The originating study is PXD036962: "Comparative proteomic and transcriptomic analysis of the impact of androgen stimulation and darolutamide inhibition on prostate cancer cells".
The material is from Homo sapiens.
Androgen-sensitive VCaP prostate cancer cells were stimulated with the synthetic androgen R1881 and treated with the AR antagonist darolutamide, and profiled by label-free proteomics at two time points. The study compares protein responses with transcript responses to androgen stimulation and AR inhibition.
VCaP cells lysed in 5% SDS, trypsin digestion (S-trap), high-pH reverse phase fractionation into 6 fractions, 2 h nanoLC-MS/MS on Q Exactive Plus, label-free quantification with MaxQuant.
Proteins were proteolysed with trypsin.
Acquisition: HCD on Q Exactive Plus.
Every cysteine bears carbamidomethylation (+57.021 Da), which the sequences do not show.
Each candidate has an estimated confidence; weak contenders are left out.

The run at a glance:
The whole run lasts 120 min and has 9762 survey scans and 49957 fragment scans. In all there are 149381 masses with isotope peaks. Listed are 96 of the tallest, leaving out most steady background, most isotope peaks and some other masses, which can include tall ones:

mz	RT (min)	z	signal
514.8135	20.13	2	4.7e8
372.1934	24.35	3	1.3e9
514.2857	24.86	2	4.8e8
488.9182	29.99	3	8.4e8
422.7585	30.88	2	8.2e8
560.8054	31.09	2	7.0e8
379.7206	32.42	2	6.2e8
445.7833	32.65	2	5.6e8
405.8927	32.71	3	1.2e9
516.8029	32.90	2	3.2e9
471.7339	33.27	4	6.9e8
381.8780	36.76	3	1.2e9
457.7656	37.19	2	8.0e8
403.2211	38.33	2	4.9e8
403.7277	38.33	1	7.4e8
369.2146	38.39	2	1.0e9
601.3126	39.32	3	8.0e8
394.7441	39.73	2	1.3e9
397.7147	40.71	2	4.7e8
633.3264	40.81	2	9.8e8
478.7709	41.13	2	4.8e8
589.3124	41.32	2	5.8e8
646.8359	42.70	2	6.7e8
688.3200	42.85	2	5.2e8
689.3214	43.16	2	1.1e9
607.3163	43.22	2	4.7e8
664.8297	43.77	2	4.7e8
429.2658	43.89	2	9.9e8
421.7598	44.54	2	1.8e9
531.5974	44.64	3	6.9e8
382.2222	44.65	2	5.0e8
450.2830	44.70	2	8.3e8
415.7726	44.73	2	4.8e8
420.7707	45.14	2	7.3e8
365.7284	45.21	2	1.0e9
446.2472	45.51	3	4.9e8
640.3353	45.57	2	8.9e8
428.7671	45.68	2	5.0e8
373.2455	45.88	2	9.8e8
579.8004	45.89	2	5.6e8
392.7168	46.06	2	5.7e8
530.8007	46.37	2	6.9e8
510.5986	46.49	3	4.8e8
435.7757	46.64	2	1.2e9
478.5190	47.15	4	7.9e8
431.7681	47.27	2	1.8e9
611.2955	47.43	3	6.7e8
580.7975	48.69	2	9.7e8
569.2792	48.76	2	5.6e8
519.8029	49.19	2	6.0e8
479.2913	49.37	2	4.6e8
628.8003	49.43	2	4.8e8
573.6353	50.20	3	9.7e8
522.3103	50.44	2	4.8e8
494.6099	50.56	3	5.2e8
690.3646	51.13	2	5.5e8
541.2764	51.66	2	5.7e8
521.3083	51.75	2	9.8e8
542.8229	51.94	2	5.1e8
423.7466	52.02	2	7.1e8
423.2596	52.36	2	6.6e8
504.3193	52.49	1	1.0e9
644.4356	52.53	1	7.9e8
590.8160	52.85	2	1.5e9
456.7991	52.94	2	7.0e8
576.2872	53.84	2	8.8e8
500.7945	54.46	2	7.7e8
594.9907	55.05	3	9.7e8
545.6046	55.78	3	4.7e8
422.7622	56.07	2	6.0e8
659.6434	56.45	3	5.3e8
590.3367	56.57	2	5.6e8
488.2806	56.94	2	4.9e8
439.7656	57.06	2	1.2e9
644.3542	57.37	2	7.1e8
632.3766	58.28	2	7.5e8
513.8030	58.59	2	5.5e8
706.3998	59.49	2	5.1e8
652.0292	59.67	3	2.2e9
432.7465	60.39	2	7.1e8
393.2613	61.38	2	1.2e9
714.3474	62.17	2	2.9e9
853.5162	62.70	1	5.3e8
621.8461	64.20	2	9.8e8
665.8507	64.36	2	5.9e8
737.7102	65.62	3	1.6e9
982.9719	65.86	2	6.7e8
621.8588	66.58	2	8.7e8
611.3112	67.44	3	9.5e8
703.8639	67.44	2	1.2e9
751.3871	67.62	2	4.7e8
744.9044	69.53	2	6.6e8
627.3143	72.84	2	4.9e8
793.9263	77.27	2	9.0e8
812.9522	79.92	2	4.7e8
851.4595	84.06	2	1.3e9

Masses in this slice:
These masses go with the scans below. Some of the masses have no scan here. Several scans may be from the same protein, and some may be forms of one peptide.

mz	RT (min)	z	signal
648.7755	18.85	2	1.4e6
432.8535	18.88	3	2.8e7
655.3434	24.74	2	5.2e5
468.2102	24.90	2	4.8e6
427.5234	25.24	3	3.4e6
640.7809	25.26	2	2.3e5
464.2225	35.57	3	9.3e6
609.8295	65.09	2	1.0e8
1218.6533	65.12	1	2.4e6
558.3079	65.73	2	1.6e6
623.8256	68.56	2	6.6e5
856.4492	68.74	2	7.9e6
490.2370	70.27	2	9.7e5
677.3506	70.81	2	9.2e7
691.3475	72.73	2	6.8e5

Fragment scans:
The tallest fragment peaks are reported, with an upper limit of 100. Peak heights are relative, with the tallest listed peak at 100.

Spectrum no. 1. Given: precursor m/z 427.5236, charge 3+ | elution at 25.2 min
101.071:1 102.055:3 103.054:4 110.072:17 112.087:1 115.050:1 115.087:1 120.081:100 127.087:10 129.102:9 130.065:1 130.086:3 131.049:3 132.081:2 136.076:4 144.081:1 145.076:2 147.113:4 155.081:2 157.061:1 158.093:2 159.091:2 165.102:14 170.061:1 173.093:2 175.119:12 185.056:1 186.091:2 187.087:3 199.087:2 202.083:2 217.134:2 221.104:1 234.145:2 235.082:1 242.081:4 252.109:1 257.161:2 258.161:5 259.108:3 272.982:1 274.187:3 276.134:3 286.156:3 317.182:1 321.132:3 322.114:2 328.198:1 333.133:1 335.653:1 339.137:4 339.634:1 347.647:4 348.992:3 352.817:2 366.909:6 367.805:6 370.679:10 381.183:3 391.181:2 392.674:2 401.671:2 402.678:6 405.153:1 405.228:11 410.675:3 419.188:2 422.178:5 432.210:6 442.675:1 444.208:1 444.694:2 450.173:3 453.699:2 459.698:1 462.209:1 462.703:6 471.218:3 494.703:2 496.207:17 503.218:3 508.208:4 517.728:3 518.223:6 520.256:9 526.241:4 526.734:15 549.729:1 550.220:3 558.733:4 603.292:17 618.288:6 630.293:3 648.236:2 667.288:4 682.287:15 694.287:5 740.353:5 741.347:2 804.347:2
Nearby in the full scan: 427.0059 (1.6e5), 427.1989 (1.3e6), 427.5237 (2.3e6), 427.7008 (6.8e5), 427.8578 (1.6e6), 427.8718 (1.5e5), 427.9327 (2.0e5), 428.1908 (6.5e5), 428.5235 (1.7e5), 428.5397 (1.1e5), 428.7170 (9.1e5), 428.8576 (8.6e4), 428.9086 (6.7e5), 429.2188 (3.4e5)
Ions assigned:
- y1, 175.119
- y2, 274.187
- y3, 405.228
- y4, 520.256
- y5, 667.288
- y6, 804.347
- y6²⁺, 402.678
- y7²⁺, 459.698
- y8²⁺, 503.218
- b2, 276.134
- y1-NH3, 158.093
- y2-NH3, 257.161
- y5-CH4SO, 603.292
- y6-CH4SO, 740.353
- y6-CH4SO²⁺, 370.679
- y8-CH4SO²⁺, 471.218
- y8-NH3²⁺, 494.703
- y9-NH3²⁺, 558.733
- b2-NH3, 259.108
- Imm-Q, 101.071
- Imm-H, 110.072
- Imm-R-NH3, 112.087
- Imm-F, 120.081
Peptide: FQSNHM[Oxidation]DMVR
ID confidence: confident, 99%

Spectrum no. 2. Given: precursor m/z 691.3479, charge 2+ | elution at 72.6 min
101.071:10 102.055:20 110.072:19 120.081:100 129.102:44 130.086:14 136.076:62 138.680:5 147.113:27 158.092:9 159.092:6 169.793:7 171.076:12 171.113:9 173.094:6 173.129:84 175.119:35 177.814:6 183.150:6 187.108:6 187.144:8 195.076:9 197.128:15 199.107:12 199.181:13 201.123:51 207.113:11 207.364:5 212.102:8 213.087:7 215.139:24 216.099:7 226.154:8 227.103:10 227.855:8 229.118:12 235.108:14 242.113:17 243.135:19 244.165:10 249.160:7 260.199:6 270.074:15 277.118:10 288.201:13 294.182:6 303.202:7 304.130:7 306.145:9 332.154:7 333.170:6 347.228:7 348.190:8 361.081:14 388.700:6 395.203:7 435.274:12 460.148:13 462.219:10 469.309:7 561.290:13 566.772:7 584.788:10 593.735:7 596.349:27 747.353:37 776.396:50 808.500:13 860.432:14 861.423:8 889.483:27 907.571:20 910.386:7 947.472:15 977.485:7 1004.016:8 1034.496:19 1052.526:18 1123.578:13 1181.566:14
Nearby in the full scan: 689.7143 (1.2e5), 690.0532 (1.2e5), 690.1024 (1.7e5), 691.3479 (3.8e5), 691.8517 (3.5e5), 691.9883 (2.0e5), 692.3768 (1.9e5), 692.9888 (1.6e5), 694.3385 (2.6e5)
Ions assigned:
- y1, 147.113
- y4, 462.219
- y5, 561.290
- y7, 747.353
- y8, 860.432
- y9, 947.472
- y10, 1034.496
- y11, 1181.566
- b2, 201.123
- b3, 348.190
- y1-H2O, 129.102
- y1-NH3, 130.086
- a2, 173.129
- Imm-E, 102.055
- Imm-F, 120.081
Peptide: SLFSSIGEVES[Formyl]AK
ID confidence: fairly confident, 85%

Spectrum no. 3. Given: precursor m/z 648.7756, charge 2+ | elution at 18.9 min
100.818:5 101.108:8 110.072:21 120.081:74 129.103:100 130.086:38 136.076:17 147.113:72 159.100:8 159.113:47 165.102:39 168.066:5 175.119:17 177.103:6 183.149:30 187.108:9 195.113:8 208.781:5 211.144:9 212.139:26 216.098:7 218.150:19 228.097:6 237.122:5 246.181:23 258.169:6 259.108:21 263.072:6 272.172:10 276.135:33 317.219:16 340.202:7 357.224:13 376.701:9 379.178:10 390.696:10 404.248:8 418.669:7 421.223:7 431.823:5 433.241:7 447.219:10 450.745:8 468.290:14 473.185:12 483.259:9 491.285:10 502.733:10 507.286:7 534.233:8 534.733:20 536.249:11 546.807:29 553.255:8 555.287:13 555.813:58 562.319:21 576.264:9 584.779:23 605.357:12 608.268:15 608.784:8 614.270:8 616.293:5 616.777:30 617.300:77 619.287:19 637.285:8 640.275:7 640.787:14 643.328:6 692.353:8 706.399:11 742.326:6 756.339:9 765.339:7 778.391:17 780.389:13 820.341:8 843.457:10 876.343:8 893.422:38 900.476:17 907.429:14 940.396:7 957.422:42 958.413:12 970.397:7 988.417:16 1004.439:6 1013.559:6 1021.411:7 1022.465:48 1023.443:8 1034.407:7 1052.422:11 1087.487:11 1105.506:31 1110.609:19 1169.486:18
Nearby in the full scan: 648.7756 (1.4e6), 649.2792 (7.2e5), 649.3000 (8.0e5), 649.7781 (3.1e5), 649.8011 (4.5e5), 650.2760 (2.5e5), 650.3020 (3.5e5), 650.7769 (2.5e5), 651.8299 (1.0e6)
Compared with scan 1, the neutral mass is about 15.99 Da heavier. The peaks in common include that scan's b2 and y1. Shifted by that mass: scan 1's y3 to 421.223, y4 to 536.249, y6 to 820.341.
Ions assigned:
- y1, 175.119
- y3, 421.223
- y4, 536.249
- y6, 820.341
- y8, 1021.411
- b2, 276.135
- b5, 614.270
- b7, 876.343
- y3-CH4SO, 357.224
- y5-CH4SO, 619.287
- y8-CH4SO, 957.422
- b2-NH3, 259.108
- p-CH4SO²⁺, 616.777
- Imm-H, 110.072
- Imm-F, 120.081
Peptide: FQSNHM[Oxidation]DM[Oxidation]VR
ID confidence: fairly confident, 90%
Further peaks fit a co-eluting peptide: KM[Oxidation]DETDASSAVK, charge 2, m/z 649.30; its peaks: y1 147.113, y2 246.181, y3 317.219, y4 404.248, y5 491.285, y6 562.319, y8 778.391, y10 1022.465, b10 1052.422

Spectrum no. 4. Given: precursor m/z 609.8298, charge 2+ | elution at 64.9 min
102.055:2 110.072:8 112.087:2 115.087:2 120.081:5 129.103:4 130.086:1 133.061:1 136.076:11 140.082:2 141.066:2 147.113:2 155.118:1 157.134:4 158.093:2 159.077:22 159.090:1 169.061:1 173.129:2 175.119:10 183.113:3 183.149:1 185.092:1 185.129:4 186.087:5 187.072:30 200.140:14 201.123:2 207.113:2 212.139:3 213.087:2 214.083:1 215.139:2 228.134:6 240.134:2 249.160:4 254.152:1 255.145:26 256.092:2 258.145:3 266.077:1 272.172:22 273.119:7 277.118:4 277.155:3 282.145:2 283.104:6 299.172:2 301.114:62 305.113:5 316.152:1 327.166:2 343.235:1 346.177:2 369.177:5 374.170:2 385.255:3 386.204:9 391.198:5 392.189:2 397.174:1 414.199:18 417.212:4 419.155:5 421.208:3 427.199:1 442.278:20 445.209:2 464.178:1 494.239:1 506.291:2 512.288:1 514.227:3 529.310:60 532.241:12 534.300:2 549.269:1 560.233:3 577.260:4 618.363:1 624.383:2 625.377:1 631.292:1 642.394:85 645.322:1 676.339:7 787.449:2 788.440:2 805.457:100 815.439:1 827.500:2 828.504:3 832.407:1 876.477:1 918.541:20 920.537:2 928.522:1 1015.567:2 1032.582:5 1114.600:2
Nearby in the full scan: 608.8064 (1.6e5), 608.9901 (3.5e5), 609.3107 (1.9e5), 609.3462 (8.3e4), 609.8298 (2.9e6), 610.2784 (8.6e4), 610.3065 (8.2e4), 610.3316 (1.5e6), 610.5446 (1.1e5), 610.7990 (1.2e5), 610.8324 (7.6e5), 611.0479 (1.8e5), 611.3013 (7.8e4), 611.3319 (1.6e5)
Ions assigned:
- y1, 175.119
- y2, 272.172
- y3, 385.255
- y4, 442.278
- y5, 529.310
- y6, 642.394
- y7, 805.457
- y8, 918.541
- y9, 1032.582
- b2, 187.072
- b3, 301.114
- b4, 414.199
- b5, 577.260
- y1-NH3, 158.093
- y2-NH3, 255.145
- y5-NH3, 512.288
- y6-H2O, 624.383
- y7-H2O, 787.449
- y9-NH3, 1015.567
- b2-H2O, 169.061
- b3-H2O, 283.104
- b4-NH3, 397.174
- b5-NH3, 560.233
- a2, 159.077
- a3, 273.119
- a4, 386.204
- a5, 549.269
- int(IS-CO), 173.129
- int(IS-H2O), 183.113
- int(AN), 186.087
- int(NL-CO), 200.140
- int(IS), 201.123
- int(NL), 228.134
- int(ISG-H2O), 240.134
- int(LY-CO), 249.160
- int(ISG), 258.145
- int(LY), 277.155
- int(ANL), 299.172
- int(NLY), 391.198
- int(YISG), 421.208
- Imm-R-NH3, 112.087
- Imm-Y, 136.076
Peptide: DANLYISGLPR
ID confidence: confident, 99%

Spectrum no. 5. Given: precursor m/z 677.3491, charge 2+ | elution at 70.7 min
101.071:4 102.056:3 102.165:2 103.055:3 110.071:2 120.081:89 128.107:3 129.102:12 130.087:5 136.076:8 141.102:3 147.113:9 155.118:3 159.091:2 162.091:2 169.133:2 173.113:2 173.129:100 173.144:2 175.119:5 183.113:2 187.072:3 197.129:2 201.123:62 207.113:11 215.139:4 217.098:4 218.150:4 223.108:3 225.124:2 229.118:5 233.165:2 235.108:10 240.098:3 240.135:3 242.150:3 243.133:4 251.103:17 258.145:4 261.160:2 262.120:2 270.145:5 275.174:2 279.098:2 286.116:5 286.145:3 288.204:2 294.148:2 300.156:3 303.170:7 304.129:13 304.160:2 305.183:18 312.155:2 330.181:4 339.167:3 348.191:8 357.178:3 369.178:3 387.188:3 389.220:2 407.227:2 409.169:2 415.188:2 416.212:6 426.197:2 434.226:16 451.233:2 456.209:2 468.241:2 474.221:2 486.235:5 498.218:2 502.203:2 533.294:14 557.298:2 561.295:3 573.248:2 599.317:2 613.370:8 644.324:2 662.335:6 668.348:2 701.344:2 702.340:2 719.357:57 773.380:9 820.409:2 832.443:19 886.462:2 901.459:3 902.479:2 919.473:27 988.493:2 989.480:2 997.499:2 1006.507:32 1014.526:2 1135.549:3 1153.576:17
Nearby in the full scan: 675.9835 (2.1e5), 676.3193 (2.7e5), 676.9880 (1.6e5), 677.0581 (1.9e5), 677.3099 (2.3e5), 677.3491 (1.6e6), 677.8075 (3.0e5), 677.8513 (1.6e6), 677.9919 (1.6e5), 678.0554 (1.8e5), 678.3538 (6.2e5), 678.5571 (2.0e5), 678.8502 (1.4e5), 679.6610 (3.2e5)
Compared with scan 2, this peptide measures about 28.00 Da lighter. Recurring here: that scan's b2, b3 and y1. Shifted by that mass: scan 2's y4 to 434.226, y5 to 533.294, y7 to 719.357, y8 to 832.443, y9 to 919.473.
Ions assigned:
- y1, 147.113
- y2, 218.150
- y3, 305.183
- y4, 434.226
- y5, 533.294
- y6, 662.335
- y7, 719.357
- y8, 832.443
- y9, 919.473
- y10, 1006.507
- y11, 1153.576
- b2, 201.123
- b3, 348.191
- y1-H2O, 129.102
- y1-NH3, 130.087
- y4-H2O, 416.212
- y6-H2O, 644.324
- y7-H2O, 701.344
- y9-H2O, 901.459
- y9-H2O²⁺, 451.233
- y10-H2O, 988.493
- y10-NH3, 989.480
- b2-H2O, 183.113
- b3-H2O, 330.181
- a2, 173.129
- p-H2O²⁺, 668.348
- int(GE), 187.072
- int(FS-CO), 207.113
- int(FS-H2O), 217.098
- int(EV), 229.118
- int(LF-CO), 233.165
- int(FS), 235.108
- int(SIG-H2O), 240.135
- int(SIG), 258.145
- int(LF), 261.160
- int(IGE), 300.156
- int(SIGE), 387.188
- Imm-E, 102.056
- Imm-F, 120.081
Peptide: SLFSSIGEVESAK
ID confidence: confident, 99%

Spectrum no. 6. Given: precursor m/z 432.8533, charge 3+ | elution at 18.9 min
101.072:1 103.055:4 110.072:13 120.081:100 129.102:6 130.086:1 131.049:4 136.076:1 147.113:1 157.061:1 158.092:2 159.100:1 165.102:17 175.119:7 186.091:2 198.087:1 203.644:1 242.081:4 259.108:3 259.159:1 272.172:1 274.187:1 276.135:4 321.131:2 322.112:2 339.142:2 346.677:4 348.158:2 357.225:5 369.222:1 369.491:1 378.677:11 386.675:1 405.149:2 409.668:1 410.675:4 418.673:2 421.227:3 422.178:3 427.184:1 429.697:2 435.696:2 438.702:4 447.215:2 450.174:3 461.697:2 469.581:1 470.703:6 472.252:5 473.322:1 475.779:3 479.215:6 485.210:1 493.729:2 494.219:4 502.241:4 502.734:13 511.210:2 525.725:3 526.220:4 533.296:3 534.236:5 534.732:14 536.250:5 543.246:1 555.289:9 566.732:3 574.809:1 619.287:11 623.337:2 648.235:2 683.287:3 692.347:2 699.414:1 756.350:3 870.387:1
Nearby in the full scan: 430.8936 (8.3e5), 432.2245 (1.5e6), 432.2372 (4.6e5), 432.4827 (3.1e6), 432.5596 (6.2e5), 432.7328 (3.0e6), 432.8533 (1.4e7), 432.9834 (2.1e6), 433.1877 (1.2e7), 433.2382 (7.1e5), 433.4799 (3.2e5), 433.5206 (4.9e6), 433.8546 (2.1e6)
The same neutral mass as scan 3, at another charge and at about the same time. Shared peaks include that scan's b2, y1, y3 and y4.
Ions assigned:
- y1, 175.119
- y2, 274.187
- y3, 421.227
- y4, 536.250
- y5, 683.287
- y6²⁺, 410.675
- y8²⁺, 511.210
- b2, 276.135
- y1-NH3, 158.092
- y3-CH4SO, 357.225
- y4-CH4SO, 472.252
- y5-CH4SO, 619.287
- y6-CH4SO, 756.350
- y6-CH4SO²⁺, 378.677
- y7-CH4SO, 870.387
- y8-CH4SO²⁺, 479.215
- y9-NH3²⁺, 566.732
- b2-NH3, 259.108
- p-NH3³⁺, 427.184
- int(SNH-H2O), 321.131
- int(SNH), 339.142
- Imm-Q, 101.072
- Imm-H, 110.072
- Imm-F, 120.081
Peptide: FQSNHM[Oxidation]DM[Oxidation]VR
ID confidence: confident, 99%

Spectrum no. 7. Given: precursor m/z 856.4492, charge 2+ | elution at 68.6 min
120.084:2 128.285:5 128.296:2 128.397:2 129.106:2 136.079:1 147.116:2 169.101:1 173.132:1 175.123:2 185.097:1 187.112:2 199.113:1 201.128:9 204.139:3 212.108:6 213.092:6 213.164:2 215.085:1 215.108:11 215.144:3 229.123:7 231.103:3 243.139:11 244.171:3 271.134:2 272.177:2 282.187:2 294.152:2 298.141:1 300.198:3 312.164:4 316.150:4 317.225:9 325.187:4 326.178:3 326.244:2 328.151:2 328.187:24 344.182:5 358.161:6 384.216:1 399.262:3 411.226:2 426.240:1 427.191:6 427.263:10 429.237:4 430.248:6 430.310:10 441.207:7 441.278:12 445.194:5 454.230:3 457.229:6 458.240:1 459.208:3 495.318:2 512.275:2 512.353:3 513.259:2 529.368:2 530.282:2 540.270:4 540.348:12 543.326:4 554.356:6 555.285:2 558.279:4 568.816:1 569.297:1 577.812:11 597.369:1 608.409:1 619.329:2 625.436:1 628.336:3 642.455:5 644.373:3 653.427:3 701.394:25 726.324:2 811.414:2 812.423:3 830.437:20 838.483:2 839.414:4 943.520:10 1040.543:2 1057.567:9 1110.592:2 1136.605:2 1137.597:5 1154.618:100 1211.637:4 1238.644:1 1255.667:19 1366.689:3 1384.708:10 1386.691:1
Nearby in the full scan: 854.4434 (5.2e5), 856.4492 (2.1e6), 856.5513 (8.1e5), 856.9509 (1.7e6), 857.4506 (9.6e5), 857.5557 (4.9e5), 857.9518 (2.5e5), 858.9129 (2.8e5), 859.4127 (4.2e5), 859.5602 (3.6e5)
Ions assigned:
- y5, 543.326
- y6, 644.373
- y7, 701.394
- y8, 830.437
- y9, 943.520
- y10, 1057.567
- y11, 1154.618
- y11²⁺, 577.812
- y12, 1255.667
- y12²⁺, 628.336
- y13, 1384.708
- b3, 328.187
- b4, 457.229
- b5, 558.279
- y3-NH3, 312.164
- y8-H2O, 812.423
- y10-NH3, 1040.543
- y11-H2O, 1136.605
- y11-NH3, 1137.597
- y11-NH3²⁺, 569.297
- y12-NH3, 1238.644
- y12-H2O²⁺, 619.329
- b5-H2O, 540.270
- a4, 429.237
- a5, 530.282
- int(PNL), 325.187
- int(ETP), 328.151
- int(IET), 344.182
- int(DIE), 358.161
- int(PNLE), 454.230
- int(DIET), 459.208
Peptide: VDIETPNLEGTLTGPR
ID confidence: confident, 99%

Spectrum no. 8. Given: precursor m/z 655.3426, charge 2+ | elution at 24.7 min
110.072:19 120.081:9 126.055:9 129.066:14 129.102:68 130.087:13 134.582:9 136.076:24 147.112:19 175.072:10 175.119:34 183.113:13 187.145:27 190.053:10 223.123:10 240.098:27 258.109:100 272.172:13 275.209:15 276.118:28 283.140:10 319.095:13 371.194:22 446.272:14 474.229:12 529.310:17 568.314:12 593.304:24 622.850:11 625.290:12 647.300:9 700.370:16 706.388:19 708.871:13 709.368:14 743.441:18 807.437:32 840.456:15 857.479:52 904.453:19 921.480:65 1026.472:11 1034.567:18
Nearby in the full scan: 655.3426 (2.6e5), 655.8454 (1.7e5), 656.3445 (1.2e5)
Ions assigned:
- y1, 147.112
- y2, 275.209
- y4, 446.272
- y5, 593.304
- y6, 706.388
- y7, 807.437
- y8, 921.480
- y9, 1034.567
- y10²⁺, 568.314
- b2, 175.072
- b3, 276.118
- y1-H2O, 129.102
- y1-NH3, 130.087
- y5-CH4SO, 529.310
- y7-CH4SO, 743.441
- y8-CH4SO, 857.479
- y8-NH3, 904.453
- b3-H2O, 258.109
- b4-H2O, 371.194
Peptide: SSTINTIM[Oxidation]GNKK
ID confidence: confident, 99%

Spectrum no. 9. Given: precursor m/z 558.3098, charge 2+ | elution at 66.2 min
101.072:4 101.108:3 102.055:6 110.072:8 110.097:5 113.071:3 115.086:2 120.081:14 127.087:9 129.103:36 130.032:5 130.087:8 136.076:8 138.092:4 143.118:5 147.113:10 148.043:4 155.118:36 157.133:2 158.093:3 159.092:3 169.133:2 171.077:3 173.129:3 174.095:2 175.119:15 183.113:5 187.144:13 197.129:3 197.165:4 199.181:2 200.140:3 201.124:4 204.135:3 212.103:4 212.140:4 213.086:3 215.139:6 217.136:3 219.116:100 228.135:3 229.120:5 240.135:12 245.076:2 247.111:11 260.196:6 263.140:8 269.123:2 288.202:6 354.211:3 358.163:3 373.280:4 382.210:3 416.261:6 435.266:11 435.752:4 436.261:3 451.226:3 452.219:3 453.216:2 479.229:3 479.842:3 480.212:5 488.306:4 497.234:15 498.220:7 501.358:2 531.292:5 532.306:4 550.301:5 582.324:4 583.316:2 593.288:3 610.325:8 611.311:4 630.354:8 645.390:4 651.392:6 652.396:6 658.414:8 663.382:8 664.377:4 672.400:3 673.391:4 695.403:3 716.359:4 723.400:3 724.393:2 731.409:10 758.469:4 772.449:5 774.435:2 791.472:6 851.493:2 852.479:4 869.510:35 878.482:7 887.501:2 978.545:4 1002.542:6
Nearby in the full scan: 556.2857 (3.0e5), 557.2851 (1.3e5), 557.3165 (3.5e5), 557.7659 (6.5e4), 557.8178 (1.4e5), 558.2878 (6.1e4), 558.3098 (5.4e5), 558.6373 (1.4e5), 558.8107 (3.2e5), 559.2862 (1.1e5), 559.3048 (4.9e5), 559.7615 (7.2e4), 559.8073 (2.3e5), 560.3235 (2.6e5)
Ions assigned:
- y1, 147.113
- y2, 260.196
- y3, 373.280
- y4, 488.306
- y6, 658.414
- y7, 772.449
- y8, 869.510
- b2, 247.111
- y1-H2O, 129.103
- y1-NH3, 130.087
- y8-H2O, 851.493
- y8-NH3, 852.479
- b2-CH4SO, 183.113
- a2, 219.116
- int(PNG), 269.123
- int(PNGL), 382.210
- int(PNGLD), 497.234
- Imm-K, 101.108
Peptide: M[Oxidation]VPNGLDILK
ID confidence: confident, 99%

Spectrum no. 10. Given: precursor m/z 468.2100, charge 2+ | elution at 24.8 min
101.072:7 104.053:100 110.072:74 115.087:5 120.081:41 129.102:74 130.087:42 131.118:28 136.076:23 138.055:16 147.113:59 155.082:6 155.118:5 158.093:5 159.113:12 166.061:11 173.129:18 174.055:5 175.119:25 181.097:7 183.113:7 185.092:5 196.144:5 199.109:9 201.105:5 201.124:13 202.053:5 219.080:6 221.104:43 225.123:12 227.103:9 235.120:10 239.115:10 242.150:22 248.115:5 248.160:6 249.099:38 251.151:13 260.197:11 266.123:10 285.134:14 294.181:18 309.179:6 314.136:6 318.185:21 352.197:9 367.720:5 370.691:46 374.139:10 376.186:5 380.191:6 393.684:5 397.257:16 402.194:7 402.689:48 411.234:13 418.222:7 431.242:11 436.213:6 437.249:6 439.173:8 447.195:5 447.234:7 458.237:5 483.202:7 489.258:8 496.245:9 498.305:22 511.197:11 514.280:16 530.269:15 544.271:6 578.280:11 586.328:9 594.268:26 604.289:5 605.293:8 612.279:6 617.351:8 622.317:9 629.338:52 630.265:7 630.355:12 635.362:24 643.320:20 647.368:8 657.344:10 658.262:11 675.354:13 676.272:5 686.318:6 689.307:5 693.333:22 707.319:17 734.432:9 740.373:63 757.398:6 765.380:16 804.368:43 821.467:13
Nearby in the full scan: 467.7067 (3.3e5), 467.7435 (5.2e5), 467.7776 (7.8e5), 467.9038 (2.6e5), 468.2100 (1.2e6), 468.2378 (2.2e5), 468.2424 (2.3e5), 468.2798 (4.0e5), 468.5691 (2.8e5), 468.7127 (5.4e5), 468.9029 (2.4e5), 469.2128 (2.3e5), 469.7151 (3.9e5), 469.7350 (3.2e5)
Ions assigned:
- y1, 147.113
- y2, 294.181
- y3, 431.242
- y4, 578.280
- y5, 707.319
- y6, 804.368
- y6²⁺, 402.689
- y1-H2O, 129.102
- y1-NH3, 130.087
- y4-CH4SO, 514.280
- y5-CH4SO, 643.320
- y5-H2O, 689.307
- y6-CH4SO, 740.373
- y6-CH4SO²⁺, 370.691
- y6-H2O²⁺, 393.684
- a2, 201.105
- p-CH4SO²⁺, 436.213
- int(PEM[Oxidation]), 374.139
- int(PEM[Oxidation]H), 511.197
- int(PEM[Oxidation]HF), 658.262
- Imm-M, 104.053
- Imm-H, 110.072
- Imm-F, 120.081
Peptide: MPEM[Oxidation]HFK
ID confidence: confident, 99%

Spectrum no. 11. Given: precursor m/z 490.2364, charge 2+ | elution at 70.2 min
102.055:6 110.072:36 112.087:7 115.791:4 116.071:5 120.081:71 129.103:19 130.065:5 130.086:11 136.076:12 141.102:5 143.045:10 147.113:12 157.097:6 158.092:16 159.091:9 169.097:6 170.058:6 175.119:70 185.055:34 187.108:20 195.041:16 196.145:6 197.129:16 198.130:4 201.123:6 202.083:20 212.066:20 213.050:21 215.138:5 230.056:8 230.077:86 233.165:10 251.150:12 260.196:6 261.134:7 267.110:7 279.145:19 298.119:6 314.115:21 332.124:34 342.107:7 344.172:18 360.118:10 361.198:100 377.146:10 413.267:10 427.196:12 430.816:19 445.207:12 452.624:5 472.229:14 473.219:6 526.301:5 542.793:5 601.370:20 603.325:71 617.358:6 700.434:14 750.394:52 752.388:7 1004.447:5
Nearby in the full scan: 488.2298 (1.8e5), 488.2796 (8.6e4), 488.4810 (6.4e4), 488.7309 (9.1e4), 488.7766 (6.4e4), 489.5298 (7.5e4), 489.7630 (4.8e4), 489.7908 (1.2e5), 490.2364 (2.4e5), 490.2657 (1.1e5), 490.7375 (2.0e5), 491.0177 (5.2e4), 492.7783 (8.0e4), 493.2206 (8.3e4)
Ions assigned:
- y1, 175.119
- y2, 361.198
- y4, 603.325
- y5, 750.394
- b2, 230.077
- b3, 377.146
- y1-NH3, 158.092
- y2-NH3, 344.172
- y3-H2O, 472.229
- y3-NH3, 473.219
- b2-H2O, 212.066
- b2-NH3, 213.050
- b3-NH3, 360.118
- a2, 202.083
- Imm-E, 102.055
- Imm-R-NH3, 112.087
- Imm-F, 120.081
- Imm-W, 159.091
Peptide: DNFLEWR
ID confidence: fairly confident, 90%

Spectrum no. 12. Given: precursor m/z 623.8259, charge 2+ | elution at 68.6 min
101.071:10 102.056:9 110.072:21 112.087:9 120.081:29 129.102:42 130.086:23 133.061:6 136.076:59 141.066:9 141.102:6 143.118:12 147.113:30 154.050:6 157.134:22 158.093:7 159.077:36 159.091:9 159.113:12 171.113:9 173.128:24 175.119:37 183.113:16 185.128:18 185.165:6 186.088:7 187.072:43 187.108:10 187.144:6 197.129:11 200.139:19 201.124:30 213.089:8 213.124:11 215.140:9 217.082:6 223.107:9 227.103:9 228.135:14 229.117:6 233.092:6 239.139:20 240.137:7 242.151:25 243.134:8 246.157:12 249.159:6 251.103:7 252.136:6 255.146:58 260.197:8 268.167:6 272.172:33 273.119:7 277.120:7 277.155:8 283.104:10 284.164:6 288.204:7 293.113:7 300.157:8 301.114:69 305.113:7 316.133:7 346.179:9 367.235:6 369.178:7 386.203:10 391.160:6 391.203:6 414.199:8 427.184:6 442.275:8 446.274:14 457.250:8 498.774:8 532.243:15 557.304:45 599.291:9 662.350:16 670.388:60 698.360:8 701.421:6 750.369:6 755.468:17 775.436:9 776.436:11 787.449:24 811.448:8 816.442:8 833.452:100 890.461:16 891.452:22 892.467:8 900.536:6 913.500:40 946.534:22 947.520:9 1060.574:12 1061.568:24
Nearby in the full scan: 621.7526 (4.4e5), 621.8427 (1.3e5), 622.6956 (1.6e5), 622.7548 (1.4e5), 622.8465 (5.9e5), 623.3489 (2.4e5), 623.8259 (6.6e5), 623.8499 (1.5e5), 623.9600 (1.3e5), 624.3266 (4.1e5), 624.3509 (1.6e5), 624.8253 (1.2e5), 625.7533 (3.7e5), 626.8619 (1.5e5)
Relative to scan 4, the neutral mass is about 27.99 Da heavier. The peaks in common include that scan's b2, b3, b4, y1, y2 and y4. Moved by the same mass: that scan's y5 to 557.304, y6 to 670.388, y7 to 833.452, y8 to 946.534, y9 to 1060.574.
Ions assigned:
- y1, 175.119
- y2, 272.172
- y4, 442.275
- y5, 557.304
- y6, 670.388
- y7, 833.452
- y8, 946.534
- y9, 1060.574
- b2, 187.072
- b3, 301.114
- b4, 414.199
- y1-NH3, 158.093
- y2-NH3, 255.146
- b3-H2O, 283.104
- a2, 159.077
- a3, 273.119
- a4, 386.203
- int(GLP), 268.167
- Imm-R-NH3, 112.087
- Imm-Y, 136.076
Peptide: DANLYIS[Formyl]GLPR
ID confidence: fairly confident, 90%

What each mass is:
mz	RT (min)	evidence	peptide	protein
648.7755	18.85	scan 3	FQSNHM[Oxidation]DM[Oxidation]VR	MTHFS
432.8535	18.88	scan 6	FQSNHM[Oxidation]DM[Oxidation]VR	MTHFS
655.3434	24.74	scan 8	SSTINTIM[Oxidation]GNKK	LSG1
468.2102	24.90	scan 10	MPEM[Oxidation]HFK	AHNAK
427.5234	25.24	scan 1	FQSNHM[Oxidation]DMVR	MTHFS
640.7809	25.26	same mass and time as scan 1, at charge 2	FQSNHM[Oxidation]DMVR	MTHFS
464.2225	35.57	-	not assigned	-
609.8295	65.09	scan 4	DANLYISGLPR	ELAVL1
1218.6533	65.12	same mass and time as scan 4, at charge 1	DANLYISGLPR	ELAVL1
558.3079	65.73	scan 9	M[Oxidation]VPNGLDILK	AGL
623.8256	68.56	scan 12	DANLYIS[Formyl]GLPR	ELAVL1
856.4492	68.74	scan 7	VDIETPNLEGTLTGPR	AHNAK
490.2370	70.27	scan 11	DNFLEWR	LSG1
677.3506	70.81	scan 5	SLFSSIGEVESAK	ELAVL1
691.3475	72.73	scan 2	SLFSSIGEVES[Formyl]AK	ELAVL1

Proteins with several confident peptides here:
- Scans 2, 4, 5 and 12: 2 peptides of ELAV-like protein 1 (ELAVL1, Q15717). These scans cover residues 38-50 and 105-115 of its 326 residues.
- Scans 7 and 10: 2 peptides of Neuroblast differentiation-associated protein AHNAK (AHNAK, Q09666). These scans cover residues 541-556 and 1185-1191 of its 5890 residues.
- Scans 8 and 11: 2 peptides of Large subunit GTPase 1 homolog (LSG1, Q9H089). These scans cover residues 134-140 and 400-411 of its 658 residues.